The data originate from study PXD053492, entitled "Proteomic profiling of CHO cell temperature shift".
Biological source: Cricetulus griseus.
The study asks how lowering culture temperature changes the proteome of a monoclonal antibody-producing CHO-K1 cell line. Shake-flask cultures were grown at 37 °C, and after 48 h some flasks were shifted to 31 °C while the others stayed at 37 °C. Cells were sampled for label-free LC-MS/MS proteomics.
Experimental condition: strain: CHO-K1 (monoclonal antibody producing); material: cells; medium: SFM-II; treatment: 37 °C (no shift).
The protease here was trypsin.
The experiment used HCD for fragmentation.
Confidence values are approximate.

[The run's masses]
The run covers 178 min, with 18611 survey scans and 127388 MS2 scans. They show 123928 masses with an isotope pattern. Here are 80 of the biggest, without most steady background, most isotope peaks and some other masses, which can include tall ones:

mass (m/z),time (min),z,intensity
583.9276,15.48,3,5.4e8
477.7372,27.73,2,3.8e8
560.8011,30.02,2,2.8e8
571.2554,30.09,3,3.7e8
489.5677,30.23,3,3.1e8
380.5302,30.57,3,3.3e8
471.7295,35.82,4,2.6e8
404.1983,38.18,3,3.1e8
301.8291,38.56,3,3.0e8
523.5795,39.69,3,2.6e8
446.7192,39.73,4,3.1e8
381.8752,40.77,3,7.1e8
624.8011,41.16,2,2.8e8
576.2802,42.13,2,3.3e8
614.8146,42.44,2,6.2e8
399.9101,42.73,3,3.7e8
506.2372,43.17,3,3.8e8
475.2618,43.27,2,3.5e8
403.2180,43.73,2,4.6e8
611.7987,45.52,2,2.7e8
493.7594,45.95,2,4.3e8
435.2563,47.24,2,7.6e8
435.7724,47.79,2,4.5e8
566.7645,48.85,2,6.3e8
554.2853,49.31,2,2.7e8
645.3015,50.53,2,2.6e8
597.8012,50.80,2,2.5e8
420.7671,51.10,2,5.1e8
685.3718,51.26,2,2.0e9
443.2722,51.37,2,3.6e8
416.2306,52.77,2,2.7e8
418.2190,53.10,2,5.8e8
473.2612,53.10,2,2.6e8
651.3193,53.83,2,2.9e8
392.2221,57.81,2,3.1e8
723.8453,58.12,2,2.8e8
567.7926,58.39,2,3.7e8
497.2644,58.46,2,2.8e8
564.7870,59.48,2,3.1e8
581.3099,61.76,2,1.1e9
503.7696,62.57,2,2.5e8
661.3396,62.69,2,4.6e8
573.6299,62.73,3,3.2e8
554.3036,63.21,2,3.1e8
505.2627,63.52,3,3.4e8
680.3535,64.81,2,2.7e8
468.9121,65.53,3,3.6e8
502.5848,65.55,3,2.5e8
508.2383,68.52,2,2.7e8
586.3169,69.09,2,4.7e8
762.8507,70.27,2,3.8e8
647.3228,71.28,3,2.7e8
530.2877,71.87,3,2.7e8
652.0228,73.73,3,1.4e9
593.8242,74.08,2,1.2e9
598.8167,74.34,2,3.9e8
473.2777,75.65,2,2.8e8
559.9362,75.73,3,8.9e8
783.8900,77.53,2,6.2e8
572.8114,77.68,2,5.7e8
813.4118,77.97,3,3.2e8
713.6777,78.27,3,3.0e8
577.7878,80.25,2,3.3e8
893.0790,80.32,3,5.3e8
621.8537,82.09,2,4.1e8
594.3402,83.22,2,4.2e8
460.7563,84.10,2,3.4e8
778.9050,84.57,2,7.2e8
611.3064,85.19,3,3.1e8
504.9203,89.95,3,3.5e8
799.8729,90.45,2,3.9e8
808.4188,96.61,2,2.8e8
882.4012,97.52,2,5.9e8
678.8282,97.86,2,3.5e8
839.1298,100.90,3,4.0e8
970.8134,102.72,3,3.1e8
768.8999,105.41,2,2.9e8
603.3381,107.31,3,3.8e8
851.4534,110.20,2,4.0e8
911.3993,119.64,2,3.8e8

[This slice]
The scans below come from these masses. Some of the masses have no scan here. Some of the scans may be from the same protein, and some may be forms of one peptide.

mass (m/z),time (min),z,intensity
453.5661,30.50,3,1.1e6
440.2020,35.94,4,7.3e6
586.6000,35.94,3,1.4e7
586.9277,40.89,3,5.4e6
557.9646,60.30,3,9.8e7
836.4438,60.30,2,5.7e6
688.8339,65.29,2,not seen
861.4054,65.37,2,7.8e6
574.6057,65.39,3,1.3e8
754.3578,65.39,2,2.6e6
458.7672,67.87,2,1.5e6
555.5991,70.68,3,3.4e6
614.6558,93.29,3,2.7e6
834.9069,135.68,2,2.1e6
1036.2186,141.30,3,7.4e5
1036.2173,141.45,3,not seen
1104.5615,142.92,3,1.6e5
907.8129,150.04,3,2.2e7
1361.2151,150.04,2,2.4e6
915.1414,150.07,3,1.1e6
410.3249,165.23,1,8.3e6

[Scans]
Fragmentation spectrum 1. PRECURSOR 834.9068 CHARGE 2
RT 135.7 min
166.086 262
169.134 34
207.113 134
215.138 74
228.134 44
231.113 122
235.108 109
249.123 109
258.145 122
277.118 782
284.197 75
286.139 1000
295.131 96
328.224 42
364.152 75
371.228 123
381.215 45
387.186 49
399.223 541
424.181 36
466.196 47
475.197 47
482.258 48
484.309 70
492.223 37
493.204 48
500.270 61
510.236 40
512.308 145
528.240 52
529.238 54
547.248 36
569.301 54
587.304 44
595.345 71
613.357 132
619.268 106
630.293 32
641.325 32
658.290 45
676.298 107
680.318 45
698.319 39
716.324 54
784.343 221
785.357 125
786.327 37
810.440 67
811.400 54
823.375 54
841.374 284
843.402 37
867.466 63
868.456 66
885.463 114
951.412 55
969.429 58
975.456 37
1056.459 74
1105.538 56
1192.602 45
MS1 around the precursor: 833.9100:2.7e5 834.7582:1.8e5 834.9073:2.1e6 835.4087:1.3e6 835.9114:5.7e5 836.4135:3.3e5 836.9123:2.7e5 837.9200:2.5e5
Top hit: DGLILTSQGPGTSFEF
Certainty: high, 99%
Alternative assignments: none
Peak assignments:
- 166.086: y1
- 295.131: y2
- 529.238: y4
- 784.343: y7
- 841.374: y8
- 969.429: y9
- 1056.459: y10
- 286.139: b3
- 399.223: b4
- 512.308: b5
- 613.357: b6
- 885.463: b9
- 277.118: y2-H2O
- 424.181: y3-H2O
- 823.375: y8-H2O
- 951.412: y9-H2O
- 381.215: b4-H2O
- 595.345: b6-H2O
- 810.440: b8-H2O
- 867.466: b9-H2O
- 868.456: b9-NH3
- 258.145: a3
- 371.228: a4
- 484.309: a5
- 207.113: internal-SF-CO
- 215.138: internal-LT
- 235.108: internal-SF
- 284.197: internal-GLI
- 328.224: internal-ILT
- 364.152: internal-SFE
- 619.268: internal-PGTSFE

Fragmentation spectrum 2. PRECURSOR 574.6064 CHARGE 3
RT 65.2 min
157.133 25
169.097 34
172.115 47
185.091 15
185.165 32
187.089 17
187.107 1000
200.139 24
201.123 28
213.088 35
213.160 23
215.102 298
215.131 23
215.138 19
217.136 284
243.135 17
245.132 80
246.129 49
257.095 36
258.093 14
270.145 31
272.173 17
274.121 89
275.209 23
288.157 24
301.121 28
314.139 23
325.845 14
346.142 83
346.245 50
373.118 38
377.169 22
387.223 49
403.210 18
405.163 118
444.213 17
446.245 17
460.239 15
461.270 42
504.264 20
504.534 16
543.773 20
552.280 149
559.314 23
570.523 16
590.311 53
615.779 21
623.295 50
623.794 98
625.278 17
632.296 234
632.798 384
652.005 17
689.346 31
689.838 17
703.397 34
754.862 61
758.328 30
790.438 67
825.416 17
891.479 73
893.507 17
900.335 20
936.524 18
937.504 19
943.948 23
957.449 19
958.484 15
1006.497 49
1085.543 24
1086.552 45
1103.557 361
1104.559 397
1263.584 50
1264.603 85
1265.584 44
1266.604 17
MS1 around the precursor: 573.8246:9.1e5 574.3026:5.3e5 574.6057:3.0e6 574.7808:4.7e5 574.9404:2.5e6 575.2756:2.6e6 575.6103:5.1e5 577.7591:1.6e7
Top hit: DVMIC(+57.02)PDTSLEDAKK
Certainty: high, 99%
Alternative assignments: none
Peak assignments:
- 275.209: y2
- 346.245: y3
- 461.270: y4
- 590.311: y5
- 703.397: y6
- 790.438: y7
- 891.479: y8
- 446.245: y8++
- 1006.497: y9
- 1103.557: y10
- 552.280: y10++
- 1263.584: y11
- 632.296: y11++
- 215.102: b2
- 346.142: b3
- 1085.543: y10-H2O
- 543.773: y10-NH3++
- 623.295: y11-H2O++
- 187.107: a2
- 185.091: internal-PD-CO
- 200.139: internal-AK
- 201.123: internal-SL
- 213.088: internal-PD
- 215.138: internal-LE-CO
- 217.136: internal-MI-CO
- 243.135: internal-LE
- 245.132: internal-MI
- 246.129: internal-IC(+57.02)-CO
- 274.121: internal-IC(+57.02)
- 373.118: internal-C(+57.02)PD
- 405.163: internal-MIC(+57.02)
- 1104.559: y10 M+1

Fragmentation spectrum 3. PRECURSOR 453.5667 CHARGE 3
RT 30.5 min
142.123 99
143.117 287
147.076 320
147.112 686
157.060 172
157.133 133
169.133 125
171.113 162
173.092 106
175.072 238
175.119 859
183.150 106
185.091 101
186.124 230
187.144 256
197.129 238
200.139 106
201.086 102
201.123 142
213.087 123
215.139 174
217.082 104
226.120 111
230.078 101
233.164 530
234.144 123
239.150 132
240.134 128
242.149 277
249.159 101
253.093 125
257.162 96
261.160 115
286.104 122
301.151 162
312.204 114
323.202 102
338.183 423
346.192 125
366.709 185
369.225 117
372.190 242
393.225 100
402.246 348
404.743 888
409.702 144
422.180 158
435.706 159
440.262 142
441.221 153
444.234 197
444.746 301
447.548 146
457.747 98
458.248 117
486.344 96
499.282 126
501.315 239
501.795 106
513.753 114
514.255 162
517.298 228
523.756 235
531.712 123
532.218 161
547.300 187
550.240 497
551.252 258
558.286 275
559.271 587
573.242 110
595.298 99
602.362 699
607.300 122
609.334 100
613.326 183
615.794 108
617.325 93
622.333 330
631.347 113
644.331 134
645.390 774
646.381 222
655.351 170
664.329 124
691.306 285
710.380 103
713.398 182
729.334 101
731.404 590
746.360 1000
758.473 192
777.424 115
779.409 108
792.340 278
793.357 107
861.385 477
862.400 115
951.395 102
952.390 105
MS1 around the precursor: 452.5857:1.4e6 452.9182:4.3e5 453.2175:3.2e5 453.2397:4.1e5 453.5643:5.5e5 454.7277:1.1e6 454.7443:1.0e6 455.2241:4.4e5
Top hit: AGLAGKDPVQC(+57.02)SR
Certainty: high, 99%
Alternative assignments: none
Peak assignments:
- 175.119: y1
- 422.180: y3
- 550.240: y4
- 746.360: y6
- 861.385: y7
- 523.756: y9++
- 559.271: y10++
- 644.331: y12++
- 242.149: b3
- 613.326: b7
- 710.380: b8
- 729.334: y6-NH3
- 607.300: y11-NH3++
- 257.162: internal-AGK
- 301.151: internal-GKD
- 372.190: internal-AGKD

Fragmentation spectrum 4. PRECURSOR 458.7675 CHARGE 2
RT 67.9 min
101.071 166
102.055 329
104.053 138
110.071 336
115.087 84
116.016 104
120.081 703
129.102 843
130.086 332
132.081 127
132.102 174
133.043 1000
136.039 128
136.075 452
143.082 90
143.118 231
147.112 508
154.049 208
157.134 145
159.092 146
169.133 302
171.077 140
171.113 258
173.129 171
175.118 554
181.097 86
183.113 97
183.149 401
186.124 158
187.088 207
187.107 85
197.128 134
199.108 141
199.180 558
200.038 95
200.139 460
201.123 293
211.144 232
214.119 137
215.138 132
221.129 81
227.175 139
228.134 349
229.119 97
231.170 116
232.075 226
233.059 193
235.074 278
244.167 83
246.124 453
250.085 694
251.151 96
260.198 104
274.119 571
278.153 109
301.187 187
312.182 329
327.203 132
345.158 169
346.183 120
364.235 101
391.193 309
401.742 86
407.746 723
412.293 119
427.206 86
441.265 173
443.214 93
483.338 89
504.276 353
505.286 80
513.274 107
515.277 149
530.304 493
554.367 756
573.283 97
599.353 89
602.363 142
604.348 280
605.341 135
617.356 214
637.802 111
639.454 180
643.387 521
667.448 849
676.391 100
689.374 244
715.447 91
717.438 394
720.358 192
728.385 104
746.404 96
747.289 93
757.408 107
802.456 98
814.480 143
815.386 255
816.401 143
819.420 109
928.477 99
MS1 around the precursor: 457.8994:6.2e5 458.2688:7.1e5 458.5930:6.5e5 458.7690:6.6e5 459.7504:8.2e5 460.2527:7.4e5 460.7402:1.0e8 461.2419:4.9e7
Top hit: KGLIAAIC(+57.02)A
Certainty: medium, 80%
Alternative assignments: none
Peak assignments:
- 250.085: y2
- 186.124: b2
- 412.293: b4
- 554.367: b6
- 667.448: b7
- 232.075: y2-H2O
- 345.158: y3-H2O
- 639.454: a7
- 133.043: imm C(cam)

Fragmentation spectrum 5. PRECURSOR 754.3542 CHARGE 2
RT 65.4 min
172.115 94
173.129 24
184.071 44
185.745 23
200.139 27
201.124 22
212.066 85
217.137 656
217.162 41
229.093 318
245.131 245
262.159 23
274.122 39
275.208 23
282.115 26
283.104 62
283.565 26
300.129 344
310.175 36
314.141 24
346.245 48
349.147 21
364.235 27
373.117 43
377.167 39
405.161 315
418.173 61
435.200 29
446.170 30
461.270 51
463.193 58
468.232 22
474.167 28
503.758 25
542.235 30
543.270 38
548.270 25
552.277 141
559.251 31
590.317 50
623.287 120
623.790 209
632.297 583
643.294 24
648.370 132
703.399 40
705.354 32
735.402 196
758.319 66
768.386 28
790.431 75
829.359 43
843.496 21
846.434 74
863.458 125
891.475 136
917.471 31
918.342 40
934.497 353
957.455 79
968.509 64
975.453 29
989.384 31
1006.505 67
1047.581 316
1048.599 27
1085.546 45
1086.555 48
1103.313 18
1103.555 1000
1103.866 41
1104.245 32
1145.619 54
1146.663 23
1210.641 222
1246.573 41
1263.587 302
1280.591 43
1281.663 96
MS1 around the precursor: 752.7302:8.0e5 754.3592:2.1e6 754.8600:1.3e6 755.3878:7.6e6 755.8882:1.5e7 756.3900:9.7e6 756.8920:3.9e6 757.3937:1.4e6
Against scan 2, the neutral mass is about 214.10 Da lighter. The two peak together, so the shorter may have broken off the longer in the ion source. Recurring here: scan 2's y6, y7, y8, y9, y10, y10++, y11 and y11++.
Top hit: MIC(+57.02)PDTSLEDAKK
Certainty: high, 99%
Alternative assignments: none
Peak assignments:
- 275.208: y2
- 346.245: y3
- 461.270: y4
- 590.317: y5
- 703.399: y6
- 790.431: y7
- 891.475: y8
- 1006.505: y9
- 503.758: y9++
- 1103.555: y10
- 552.277: y10++
- 1263.587: y11
- 632.297: y11++
- 245.131: b2
- 405.161: b3
- 1085.546: y10-H2O
- 543.270: y10-H2O++
- 1246.573: y11-NH3
- 623.287: y11-H2O++
- 623.790: y11-NH3++
- 217.137: a2
- 377.167: a3
- 173.129: internal-SL-CO
- 200.139: internal-AK
- 201.124: internal-SL
- 274.122: internal-IC(+57.02)
- 373.117: internal-C(+57.02)PD
- 474.167: internal-C(+57.02)PDT
- 643.294: internal-PDTSLE
- 1086.555: y10-H2O M+1

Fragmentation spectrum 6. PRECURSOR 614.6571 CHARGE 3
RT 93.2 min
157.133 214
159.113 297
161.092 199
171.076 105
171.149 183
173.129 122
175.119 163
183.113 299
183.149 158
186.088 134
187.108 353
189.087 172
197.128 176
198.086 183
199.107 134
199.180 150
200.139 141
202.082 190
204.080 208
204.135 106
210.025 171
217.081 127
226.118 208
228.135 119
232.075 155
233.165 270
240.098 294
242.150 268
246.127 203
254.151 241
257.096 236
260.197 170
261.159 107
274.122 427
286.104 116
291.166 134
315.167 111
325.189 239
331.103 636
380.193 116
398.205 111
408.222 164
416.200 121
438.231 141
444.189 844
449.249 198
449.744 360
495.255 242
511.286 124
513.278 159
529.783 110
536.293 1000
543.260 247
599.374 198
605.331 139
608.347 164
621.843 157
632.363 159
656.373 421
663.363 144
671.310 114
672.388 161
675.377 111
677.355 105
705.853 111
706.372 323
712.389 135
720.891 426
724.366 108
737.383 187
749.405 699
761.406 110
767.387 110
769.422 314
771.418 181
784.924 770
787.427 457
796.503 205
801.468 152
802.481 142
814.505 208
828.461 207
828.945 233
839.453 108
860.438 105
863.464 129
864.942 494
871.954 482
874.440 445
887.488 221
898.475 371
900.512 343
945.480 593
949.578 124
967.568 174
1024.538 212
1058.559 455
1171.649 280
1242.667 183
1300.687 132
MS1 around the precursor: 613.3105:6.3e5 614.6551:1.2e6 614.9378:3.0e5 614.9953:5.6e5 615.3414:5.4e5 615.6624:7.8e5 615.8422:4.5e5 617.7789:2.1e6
Top hit: IC(+57.02)AGPTALLAHEIGFGSK
Certainty: high, 99%
Alternative assignments: none
Peak assignments:
- 291.166: y3
- 438.231: y4
- 495.255: y5
- 608.347: y6
- 737.383: y7
- 874.440: y8
- 945.480: y9
- 1058.559: y10
- 529.783: y10++
- 1171.649: y11
- 1242.667: y12
- 621.843: y12++
- 720.891: y14++
- 749.405: y15++
- 784.924: y16++
- 864.942: y17++
- 274.122: b2
- 671.310: b7
- 663.363: y13-H2O++
- 712.389: y14-NH3++
- 767.387: b15-H2O++
- 246.127: a2
- 226.118: internal-AGP
- 380.193: internal-HEI

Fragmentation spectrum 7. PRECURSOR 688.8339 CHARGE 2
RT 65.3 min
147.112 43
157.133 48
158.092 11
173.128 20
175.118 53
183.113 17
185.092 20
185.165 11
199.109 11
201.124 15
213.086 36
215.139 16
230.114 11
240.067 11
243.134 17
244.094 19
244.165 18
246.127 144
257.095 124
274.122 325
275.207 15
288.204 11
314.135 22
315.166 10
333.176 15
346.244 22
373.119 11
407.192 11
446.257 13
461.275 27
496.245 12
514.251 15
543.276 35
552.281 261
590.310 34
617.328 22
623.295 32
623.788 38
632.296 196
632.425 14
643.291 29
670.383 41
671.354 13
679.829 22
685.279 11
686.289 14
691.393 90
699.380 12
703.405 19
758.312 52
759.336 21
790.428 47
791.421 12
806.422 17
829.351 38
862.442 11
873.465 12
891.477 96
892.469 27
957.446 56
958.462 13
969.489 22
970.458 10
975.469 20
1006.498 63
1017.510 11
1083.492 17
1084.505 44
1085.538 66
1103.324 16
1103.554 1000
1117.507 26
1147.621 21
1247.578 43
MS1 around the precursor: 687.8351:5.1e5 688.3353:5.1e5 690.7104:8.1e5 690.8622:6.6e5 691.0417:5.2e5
Against scan 5, the neutral mass is about 131.04 Da lighter. Shared peaks include that scan's y4, y5, y7, y8, y9, y10, y10++ and y11++. Moved by the same mass: that scan's b3 to 274.122 (b2 here).
Top hit: IC(+57.02)PDTSLEDAKK
Certainty: high, 99%
Alternative assignments: none
Peak assignments:
- 147.112: y1
- 275.207: y2
- 346.244: y3
- 461.275: y4
- 590.310: y5
- 790.428: y7
- 891.477: y8
- 1006.498: y9
- 1103.554: y10
- 552.281: y10++
- 632.296: y11++
- 274.122: b2
- 873.465: y8-H2O
- 1085.538: y10-H2O
- 543.276: y10-H2O++
- 623.295: y11-H2O++
- 623.788: y11-NH3++
- 246.127: a2
- 679.829: precursor-H2O++
- 173.128: internal-SL-CO
- 183.113: internal-SL-H2O
- 185.092: internal-PD-CO
- 201.124: internal-SL
- 213.086: internal-PD
- 215.139: internal-LE-CO
- 243.134: internal-LE
- 314.135: internal-PDT
- 315.166: internal-DAK
- 373.119: internal-C(+57.02)PD
- 514.251: internal-PDTSL
- 643.291: internal-PDTSLE

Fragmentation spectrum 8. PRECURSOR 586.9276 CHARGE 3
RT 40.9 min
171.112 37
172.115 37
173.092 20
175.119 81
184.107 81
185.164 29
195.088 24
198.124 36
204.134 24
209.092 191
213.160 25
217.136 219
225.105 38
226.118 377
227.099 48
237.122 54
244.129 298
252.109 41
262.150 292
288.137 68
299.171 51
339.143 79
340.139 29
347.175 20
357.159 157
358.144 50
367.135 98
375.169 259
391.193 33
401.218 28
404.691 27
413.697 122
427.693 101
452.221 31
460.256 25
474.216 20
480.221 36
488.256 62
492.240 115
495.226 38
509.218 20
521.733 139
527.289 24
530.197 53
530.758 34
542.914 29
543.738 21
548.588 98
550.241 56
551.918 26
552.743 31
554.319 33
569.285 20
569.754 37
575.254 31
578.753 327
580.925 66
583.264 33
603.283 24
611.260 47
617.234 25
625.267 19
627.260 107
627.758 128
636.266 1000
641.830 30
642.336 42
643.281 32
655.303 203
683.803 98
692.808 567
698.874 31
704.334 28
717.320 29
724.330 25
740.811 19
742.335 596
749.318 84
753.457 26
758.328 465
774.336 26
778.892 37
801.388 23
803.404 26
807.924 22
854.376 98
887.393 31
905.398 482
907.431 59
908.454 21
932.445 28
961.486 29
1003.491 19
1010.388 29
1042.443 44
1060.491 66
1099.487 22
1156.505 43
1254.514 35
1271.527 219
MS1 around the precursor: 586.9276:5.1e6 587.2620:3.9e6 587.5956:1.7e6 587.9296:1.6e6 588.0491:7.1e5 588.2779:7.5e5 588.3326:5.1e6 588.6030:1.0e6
Top hit: DKMIN(+0.98)GGHYSYTESR
Certainty: high, 99%
Alternative assignments: none
Peak assignments:
- 175.119: y1
- 262.150: y2
- 391.193: y3
- 492.240: y4
- 655.303: y5
- 742.335: y6
- 905.398: y7
- 521.733: y8++
- 1099.487: y9
- 550.241: y9++
- 1156.505: y10
- 578.753: y10++
- 1271.527: y11
- 636.266: y11++
- 692.808: y12++
- 758.328: y13++
- 548.588: y14+++
- 244.129: b2
- 375.169: b3
- 488.256: b4
- 603.283: b5
- 717.320: b7
- 854.376: b8
- 427.693: b8++
- 552.743: b10++
- 749.318: b13++
- 724.330: y6-H2O
- 887.393: y7-H2O
- 569.754: y10-H2O++
- 627.260: y11-H2O++
- 627.758: y11-NH3++
- 683.803: y12-H2O++
- 226.118: b2-H2O
- 227.099: b2-NH3
- 357.159: b3-H2O
- 358.144: b3-NH3
- 543.738: b10-H2O++
- 625.267: b11-H2O++
- 740.811: b13-NH3++
- 347.175: a3
- 460.256: a4
- 580.925: precursor-H2O+++
- 195.088: internal-GH
- 252.109: internal-GGH
- 367.135: internal-N(+0.98)GGH

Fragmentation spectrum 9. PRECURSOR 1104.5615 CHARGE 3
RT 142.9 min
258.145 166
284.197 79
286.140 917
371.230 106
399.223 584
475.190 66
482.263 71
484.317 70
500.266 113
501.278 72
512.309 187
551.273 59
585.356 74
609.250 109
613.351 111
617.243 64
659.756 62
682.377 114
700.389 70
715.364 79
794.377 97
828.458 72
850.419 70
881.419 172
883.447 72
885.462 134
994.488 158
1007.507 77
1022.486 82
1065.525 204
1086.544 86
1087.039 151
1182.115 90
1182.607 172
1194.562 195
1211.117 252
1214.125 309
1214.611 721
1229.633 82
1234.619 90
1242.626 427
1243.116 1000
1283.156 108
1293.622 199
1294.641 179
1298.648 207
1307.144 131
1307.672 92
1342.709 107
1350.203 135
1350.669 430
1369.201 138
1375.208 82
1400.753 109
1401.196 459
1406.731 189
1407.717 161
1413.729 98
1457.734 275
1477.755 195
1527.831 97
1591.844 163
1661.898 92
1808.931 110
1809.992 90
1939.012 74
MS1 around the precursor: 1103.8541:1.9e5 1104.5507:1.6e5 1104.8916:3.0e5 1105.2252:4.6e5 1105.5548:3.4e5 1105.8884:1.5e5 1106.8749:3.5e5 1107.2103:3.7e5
Against scan 1, the neutral mass is about 1642.86 Da heavier. The peaks in common include that scan's b3, b4, b5, b6 and b9. Shifted by that mass: that scan's y1 to 1808.931 (y17 here).
Top hit: DGLILTSQGPGTSFEFALAIVEALSGKEM(+15.99)ADK
Certainty: high, 99%
Alternative assignments: none
Peak assignments:
- 609.250: y5
- 794.377: y7
- 881.419: y8
- 994.488: y9
- 1065.525: y10
- 1194.562: y11
- 1293.622: y12
- 1406.731: y13
- 1477.755: y14
- 1661.898: y16
- 1808.931: y17
- 1086.544: y20++
- 1214.125: y23++
- 1242.626: y24++
- 286.140: b3
- 399.223: b4
- 512.309: b5
- 613.351: b6
- 700.389: b7
- 828.458: b8
- 885.462: b9
- 1229.633: y12-CH4SO
- 1182.115: y23-CH4SO++
- 682.377: b7-H2O
- 1407.717: b28-H2O++
- 258.145: a3
- 371.230: a4
- 484.317: a5
- 284.197: internal-GLI
- 1087.039: y20++ M+1
- 1182.607: y23-CH4SO++ M+1

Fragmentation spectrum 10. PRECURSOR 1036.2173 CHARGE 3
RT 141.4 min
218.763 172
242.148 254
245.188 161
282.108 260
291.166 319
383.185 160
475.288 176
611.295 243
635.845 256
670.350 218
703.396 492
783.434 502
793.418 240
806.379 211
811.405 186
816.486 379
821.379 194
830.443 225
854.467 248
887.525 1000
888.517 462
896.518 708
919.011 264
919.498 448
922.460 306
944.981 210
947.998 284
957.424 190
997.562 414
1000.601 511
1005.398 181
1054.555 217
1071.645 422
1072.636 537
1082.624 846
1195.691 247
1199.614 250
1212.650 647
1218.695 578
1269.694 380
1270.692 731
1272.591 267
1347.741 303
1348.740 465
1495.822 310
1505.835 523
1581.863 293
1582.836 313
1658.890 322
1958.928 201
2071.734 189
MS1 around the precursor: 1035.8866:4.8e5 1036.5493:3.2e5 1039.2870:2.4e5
Top hit: VERDGLILTSQGPGTSFEFALAIVEALSGK isolated at M+1
Certainty: high, 99%
Alternative assignments: none
Peak assignments:
- 291.166: y3
- 475.288: y5
- 703.396: y7
- 816.486: y8
- 887.525: y9
- 1000.601: y10
- 1071.645: y11
- 1218.695: y12
- 1347.741: y13
- 1581.863: y15
- 670.350: b6
- 783.434: b7
- 896.518: b8
- 997.562: b9
- 1212.650: b11
- 1269.694: b12
- 1348.740: b13-H2O
- 1270.692: b12 M+1

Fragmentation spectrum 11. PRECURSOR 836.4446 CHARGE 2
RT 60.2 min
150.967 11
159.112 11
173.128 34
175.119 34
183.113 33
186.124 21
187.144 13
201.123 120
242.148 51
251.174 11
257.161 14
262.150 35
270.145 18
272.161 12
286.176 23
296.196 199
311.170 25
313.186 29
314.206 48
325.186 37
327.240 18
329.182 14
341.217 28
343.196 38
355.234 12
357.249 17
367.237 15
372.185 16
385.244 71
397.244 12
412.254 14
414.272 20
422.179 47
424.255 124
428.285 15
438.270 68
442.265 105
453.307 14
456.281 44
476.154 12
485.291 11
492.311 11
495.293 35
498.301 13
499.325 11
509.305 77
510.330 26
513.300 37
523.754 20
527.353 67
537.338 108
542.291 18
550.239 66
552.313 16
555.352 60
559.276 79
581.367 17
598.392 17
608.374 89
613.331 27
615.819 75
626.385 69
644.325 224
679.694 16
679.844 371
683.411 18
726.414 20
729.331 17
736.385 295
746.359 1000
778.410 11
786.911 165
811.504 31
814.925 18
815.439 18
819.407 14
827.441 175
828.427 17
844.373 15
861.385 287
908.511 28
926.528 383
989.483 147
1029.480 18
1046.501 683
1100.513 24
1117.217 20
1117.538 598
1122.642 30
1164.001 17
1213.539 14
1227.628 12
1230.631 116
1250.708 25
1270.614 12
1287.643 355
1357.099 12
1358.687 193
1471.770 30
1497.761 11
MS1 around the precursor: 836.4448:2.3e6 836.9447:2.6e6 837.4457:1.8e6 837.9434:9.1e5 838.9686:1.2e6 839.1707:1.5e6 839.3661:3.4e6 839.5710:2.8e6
Against scan 3, this peptide measures about 313.20 Da heavier. Recurring here: scan 3's y1, y3, y4, y6, y7, y9++, y10++ and y12++. Moved by the same mass: scan 3's b3 to 555.352 (b6 here), b7 to 926.528 (b10 here).
Top hit: VTIAGLAGKDPVQC(+57.02)SR
Certainty: high, 99%
Alternative assignments: none
Peak assignments:
- 175.119: y1
- 262.150: y2
- 422.179: y3
- 550.239: y4
- 746.359: y6
- 861.385: y7
- 989.483: y8
- 1046.501: y9
- 523.754: y9++
- 1117.538: y10
- 559.276: y10++
- 1230.631: y11
- 615.819: y11++
- 1287.643: y12
- 644.325: y12++
- 1358.687: y13
- 679.844: y13++
- 1471.770: y14
- 736.385: y14++
- 786.911: y15++
- 201.123: b2
- 314.206: b3
- 385.244: b4
- 442.265: b5
- 555.352: b6
- 626.385: b7
- 683.411: b8
- 811.504: b9
- 926.528: b10
- 1122.642: b12
- 1250.708: b13
- 1497.761: b15
- 729.331: y6-NH3
- 1029.480: y9-NH3
- 1100.513: y10-NH3
- 1270.614: y12-NH3
- 183.113: b2-H2O
- 296.196: b3-H2O
- 367.237: b4-H2O
- 424.255: b5-H2O
- 537.338: b6-H2O
- 608.374: b7-H2O
- 908.511: b10-H2O
- 173.128: a2
- 357.249: a4
- 414.272: a5
- 527.353: a6
- 598.392: a7
- 827.441: precursor-H2O++
- 186.124: internal-GK
- 242.148: internal-IAG
- 257.161: internal-AGK
- 286.176: internal-TIA
- 313.186: internal-AGLA
- 325.186: internal-PVQ
- 343.196: internal-TIAG
- 355.234: internal-IAGL
- 372.185: internal-AGKD

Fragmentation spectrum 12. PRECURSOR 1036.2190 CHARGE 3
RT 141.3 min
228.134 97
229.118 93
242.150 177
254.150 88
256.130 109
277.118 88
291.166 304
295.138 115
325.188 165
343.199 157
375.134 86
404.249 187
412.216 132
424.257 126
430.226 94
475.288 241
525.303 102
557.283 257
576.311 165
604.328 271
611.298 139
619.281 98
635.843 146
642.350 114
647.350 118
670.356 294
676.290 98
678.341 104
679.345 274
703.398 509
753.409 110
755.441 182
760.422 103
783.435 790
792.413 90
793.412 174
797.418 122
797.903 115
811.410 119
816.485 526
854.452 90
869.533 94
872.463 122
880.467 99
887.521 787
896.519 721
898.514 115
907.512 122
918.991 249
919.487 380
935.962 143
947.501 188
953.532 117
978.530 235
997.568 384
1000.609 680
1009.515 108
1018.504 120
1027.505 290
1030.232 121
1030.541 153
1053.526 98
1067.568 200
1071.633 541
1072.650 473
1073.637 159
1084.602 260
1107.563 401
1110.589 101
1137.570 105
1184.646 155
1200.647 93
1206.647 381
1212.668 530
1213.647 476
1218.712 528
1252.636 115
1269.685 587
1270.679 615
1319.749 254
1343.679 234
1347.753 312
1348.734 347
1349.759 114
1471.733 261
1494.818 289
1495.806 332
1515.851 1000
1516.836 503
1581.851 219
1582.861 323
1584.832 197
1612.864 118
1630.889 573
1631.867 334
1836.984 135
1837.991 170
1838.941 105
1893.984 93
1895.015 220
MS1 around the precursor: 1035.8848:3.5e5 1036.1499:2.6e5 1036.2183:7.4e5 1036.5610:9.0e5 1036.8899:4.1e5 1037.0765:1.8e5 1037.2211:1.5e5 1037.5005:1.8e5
Top hit: VERDGLILTSQGPGTSFEFALAIVEALSGK isolated at M+1
Certainty: fairly high, 95%
Alternative assignments: none
Peak assignments:
- 291.166: y3
- 404.249: y4
- 475.288: y5
- 604.328: y6
- 703.398: y7
- 816.485: y8
- 887.521: y9
- 1000.609: y10
- 1071.633: y11
- 1218.712: y12
- 1347.753: y13
- 1494.818: y14
- 1581.851: y15
- 1836.984: y18
- 918.991: y18++
- 1893.984: y19
- 947.501: y19++
- 229.118: b2
- 670.356: b6
- 783.435: b7
- 896.519: b8
- 997.568: b9
- 1084.602: b10
- 1212.668: b11
- 1269.685: b12
- 1053.526: b20++
- 343.199: y7-H2O++
- 1067.568: b10-NH3
- 1348.734: b13-H2O
- 797.418: b16-H2O++
- 797.903: b16-NH3++
- 935.962: b18-NH3++
- 755.441: a7
- 256.130: internal-PGT
- 277.118: internal-FE
- 919.487: y18++ M+1
- 1270.679: b12 M+1
- 1582.861: y15 M+1
- 1837.991: y18 M+1

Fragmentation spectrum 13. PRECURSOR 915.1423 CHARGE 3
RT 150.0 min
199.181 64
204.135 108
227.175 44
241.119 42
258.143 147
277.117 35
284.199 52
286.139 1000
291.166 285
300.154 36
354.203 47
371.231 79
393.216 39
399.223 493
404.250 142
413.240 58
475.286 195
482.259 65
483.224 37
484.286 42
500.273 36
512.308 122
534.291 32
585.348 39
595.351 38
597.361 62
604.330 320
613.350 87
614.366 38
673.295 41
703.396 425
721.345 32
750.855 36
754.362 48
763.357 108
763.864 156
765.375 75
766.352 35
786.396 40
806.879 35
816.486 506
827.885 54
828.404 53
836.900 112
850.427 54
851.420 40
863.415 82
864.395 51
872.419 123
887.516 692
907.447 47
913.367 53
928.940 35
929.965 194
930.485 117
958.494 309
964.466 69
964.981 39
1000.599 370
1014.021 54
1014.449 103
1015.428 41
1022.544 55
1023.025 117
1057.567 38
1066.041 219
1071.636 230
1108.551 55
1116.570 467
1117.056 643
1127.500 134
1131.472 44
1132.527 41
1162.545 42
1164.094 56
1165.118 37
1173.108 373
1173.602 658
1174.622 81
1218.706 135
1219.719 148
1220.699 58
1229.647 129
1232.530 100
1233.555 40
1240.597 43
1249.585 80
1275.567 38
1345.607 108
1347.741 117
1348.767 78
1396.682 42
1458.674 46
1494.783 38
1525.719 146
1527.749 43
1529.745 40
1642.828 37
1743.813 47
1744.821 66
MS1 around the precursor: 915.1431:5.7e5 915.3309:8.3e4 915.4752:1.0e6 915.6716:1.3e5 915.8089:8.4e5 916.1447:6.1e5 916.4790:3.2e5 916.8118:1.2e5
Top hit: no peptide assigned

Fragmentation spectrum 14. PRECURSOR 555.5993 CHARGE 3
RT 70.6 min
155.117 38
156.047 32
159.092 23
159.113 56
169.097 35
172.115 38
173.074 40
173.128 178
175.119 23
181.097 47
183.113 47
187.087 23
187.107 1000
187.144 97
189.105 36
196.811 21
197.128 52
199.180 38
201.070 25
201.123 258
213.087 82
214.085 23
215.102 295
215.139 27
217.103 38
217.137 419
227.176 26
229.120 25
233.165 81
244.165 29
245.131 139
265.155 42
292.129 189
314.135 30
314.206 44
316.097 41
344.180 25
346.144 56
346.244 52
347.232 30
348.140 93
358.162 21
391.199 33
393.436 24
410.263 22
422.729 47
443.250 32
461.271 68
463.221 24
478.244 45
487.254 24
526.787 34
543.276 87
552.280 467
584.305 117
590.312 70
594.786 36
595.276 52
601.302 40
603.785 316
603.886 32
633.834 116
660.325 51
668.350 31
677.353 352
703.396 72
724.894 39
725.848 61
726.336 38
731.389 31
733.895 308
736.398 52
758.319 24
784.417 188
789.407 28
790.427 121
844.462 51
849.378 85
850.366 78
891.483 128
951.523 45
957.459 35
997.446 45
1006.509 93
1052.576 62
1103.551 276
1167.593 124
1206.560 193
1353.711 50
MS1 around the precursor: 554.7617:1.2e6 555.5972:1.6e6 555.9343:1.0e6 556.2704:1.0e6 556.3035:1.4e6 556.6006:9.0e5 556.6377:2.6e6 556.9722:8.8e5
Relative to scan 2, this peptide measures about 57.02 Da lighter. Shared peaks include scan 2's y4, y5, y6, y7, y8, y9, y10 and y10++. Shifted by that mass, divided by the ion's charge: that scan's y11 to 1206.560, y11++ to 603.785.
Top hit: DVMICPDTSLEDAKK
Certainty: high, 99%
Alternative assignments: none
Peak assignments:
- 346.244: y3
- 461.271: y4
- 590.312: y5
- 703.396: y6
- 790.427: y7
- 891.483: y8
- 1006.509: y9
- 1103.551: y10
- 552.280: y10++
- 1206.560: y11
- 603.785: y11++
- 660.325: y12++
- 725.848: y13++
- 215.102: b2
- 346.144: b3
- 543.276: y10-H2O++
- 594.786: y11-H2O++
- 595.276: y11-NH3++
- 187.107: a2
- 173.074: internal-CP-CO
- 173.128: internal-SL-CO
- 183.113: internal-SL-H2O
- 201.070: internal-CP
- 201.123: internal-SL
- 213.087: internal-PD
- 217.137: internal-MI-CO
- 245.131: internal-MI
- 314.135: internal-PDT
- 316.097: internal-CPD
- 348.140: internal-MIC
- 358.162: internal-LED

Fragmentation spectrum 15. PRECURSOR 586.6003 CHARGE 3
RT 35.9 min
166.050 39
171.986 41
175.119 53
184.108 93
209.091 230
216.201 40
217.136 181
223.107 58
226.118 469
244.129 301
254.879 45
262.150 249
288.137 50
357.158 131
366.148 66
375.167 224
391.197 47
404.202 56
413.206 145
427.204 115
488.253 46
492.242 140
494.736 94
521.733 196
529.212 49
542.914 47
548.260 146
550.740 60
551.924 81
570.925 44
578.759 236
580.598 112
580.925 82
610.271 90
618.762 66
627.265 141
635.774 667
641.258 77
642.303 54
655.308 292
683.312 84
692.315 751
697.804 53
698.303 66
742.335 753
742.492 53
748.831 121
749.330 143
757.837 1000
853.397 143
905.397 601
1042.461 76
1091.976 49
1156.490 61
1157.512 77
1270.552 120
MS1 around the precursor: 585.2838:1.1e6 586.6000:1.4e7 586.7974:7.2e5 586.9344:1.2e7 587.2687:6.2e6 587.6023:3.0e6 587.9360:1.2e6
Against scan 8, this peptide measures about 0.98 Da lighter. Shared peaks include scan 8's y3, y4, y5, y6, y7, y8++, y10 and y10++. Shifted by that mass, divided by the ion's charge: that scan's b8 to 853.397, b8++ to 427.204, b13++ to 748.831, y11 to 1270.552, y11++ to 635.774.
Top hit: DKMINGGHYSYTESR
Certainty: high, 99%
Alternative assignments: none
Peak assignments:
- 175.119: y1
- 262.150: y2
- 391.197: y3
- 492.242: y4
- 655.308: y5
- 742.335: y6
- 905.397: y7
- 1042.461: y8
- 521.733: y8++
- 1156.490: y10
- 578.759: y10++
- 1270.552: y11
- 635.774: y11++
- 692.315: y12++
- 757.837: y13++
- 548.260: y14+++
- 244.129: b2
- 375.167: b3
- 488.253: b4
- 853.397: b8
- 427.204: b8++
- 748.831: b13++
- 627.265: y11-NH3++
- 683.312: y12-H2O++
- 749.330: y13-NH3++
- 226.118: b2-H2O
- 357.158: b3-H2O
- 580.598: precursor-H2O+++
- 580.925: precursor-NH3+++

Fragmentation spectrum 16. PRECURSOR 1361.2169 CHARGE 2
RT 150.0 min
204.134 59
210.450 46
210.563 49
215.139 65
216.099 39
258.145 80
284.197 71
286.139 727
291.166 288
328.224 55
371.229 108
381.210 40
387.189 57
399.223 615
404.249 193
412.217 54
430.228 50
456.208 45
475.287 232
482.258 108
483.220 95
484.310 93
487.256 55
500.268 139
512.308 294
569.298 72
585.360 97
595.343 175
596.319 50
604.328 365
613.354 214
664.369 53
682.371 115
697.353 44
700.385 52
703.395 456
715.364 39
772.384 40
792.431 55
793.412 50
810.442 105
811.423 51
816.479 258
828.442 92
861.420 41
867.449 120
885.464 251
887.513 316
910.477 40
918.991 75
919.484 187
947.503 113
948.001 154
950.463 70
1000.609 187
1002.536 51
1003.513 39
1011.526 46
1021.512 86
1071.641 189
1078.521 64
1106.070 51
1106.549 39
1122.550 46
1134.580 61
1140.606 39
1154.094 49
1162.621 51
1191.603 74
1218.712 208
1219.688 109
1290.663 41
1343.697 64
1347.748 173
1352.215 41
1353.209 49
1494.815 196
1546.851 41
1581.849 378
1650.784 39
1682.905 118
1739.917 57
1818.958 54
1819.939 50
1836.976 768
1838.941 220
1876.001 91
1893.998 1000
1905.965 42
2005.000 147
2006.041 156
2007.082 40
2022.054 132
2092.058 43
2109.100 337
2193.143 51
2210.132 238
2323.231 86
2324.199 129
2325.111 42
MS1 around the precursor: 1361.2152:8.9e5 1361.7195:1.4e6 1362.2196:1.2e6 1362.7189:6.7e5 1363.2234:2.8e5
Relative to scan 1, the neutral mass is about 1052.62 Da heavier. The peaks in common include scan 1's b3, b4, b5, b6 and b9. Shifted by that mass: that scan's y1 to 1218.712 (y12 here), y2 to 1347.748 (y13 here), y4 to 1581.849 (y15 here), y7 to 1836.976 (y18 here), y8 to 1893.998 (y19 here).
Top hit: DGLILTSQGPGTSFEFALAIVEALSGK
Certainty: high, 99%
Alternative assignments: none
Peak assignments:
- 204.134: y2
- 291.166: y3
- 404.249: y4
- 475.287: y5
- 604.328: y6
- 703.395: y7
- 816.479: y8
- 887.513: y9
- 1000.609: y10
- 1071.641: y11
- 1218.712: y12
- 1347.748: y13
- 1494.815: y14
- 1581.849: y15
- 1682.905: y16
- 1739.917: y17
- 1836.976: y18
- 918.991: y18++
- 1893.998: y19
- 947.503: y19++
- 2022.054: y20
- 1011.526: y20++
- 2109.100: y21
- 2210.132: y22
- 2323.231: y23
- 286.139: b3
- 399.223: b4
- 512.308: b5
- 613.354: b6
- 700.385: b7
- 828.442: b8
- 885.464: b9
- 1650.784: b16
- 1905.965: b19
- 1818.958: y18-H2O
- 1819.939: y18-NH3
- 910.477: y18-NH3++
- 1876.001: y19-H2O
- 2005.000: y20-NH3
- 1002.536: y20-H2O++
- 2092.058: y21-NH3
- 381.210: b4-H2O
- 595.343: b6-H2O
- 682.371: b7-H2O
- 810.442: b8-H2O
- 811.423: b8-NH3
- 867.449: b9-H2O
- 258.145: a3
- 371.229: a4
- 484.310: a5
- 585.360: a6
- 1352.215: precursor-H2O++
- 215.139: internal-LT
- 216.099: internal-SQ
- 284.197: internal-GLI
- 328.224: internal-ILT
- 430.228: internal-LTSQ
- 948.001: y19++ M+1

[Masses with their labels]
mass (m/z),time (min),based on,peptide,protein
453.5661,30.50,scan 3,AGLAGKDPVQC(+57.02)SR,Park7
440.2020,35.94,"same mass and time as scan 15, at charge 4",DKMINGGHYSYTESR,Park7
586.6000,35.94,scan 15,DKMINGGHYSYTESR,Park7
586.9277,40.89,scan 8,DKMIN(+0.98)GGHYSYTESR,Park7
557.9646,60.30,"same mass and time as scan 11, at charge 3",VTIAGLAGKDPVQC(+57.02)SR,Park7
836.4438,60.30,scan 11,VTIAGLAGKDPVQC(+57.02)SR,Park7
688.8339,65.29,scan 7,IC(+57.02)PDTSLEDAKK,Park7
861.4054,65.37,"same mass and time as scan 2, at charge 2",DVMIC(+57.02)PDTSLEDAKK,Park7
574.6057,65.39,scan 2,DVMIC(+57.02)PDTSLEDAKK,Park7
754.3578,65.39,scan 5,MIC(+57.02)PDTSLEDAKK,Park7
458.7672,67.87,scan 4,KGLIAAIC(+57.02)A (uncertain),"Park7, if the peptide is right"
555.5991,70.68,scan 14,DVMICPDTSLEDAKK,Park7
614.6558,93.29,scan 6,IC(+57.02)AGPTALLAHEIGFGSK,Park7
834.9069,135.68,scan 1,DGLILTSQGPGTSFEF,Park7
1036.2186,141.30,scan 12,VERDGLILTSQGPGTSFEFALAIVEALSGK isolated at M+1,Park7
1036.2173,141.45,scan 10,VERDGLILTSQGPGTSFEFALAIVEALSGK isolated at M+1,Park7
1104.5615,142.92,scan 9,DGLILTSQGPGTSFEFALAIVEALSGKEM(+15.99)ADK,Park7
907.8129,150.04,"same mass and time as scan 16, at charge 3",DGLILTSQGPGTSFEFALAIVEALSGK,Park7
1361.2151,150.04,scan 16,DGLILTSQGPGTSFEFALAIVEALSGK,Park7
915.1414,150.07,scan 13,unknown,-
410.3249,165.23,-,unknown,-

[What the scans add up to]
- Scans 1, 2, 3, 5, 6, 7, 8, 9, 10, 11, 12, 14, 15 and 16: 11 peptides of protein deglycase (Park7, G3IEU2). These scans cover residues 33-63, 105-122 and 131-180 of its 189 residues. Scan 4 may belong here too.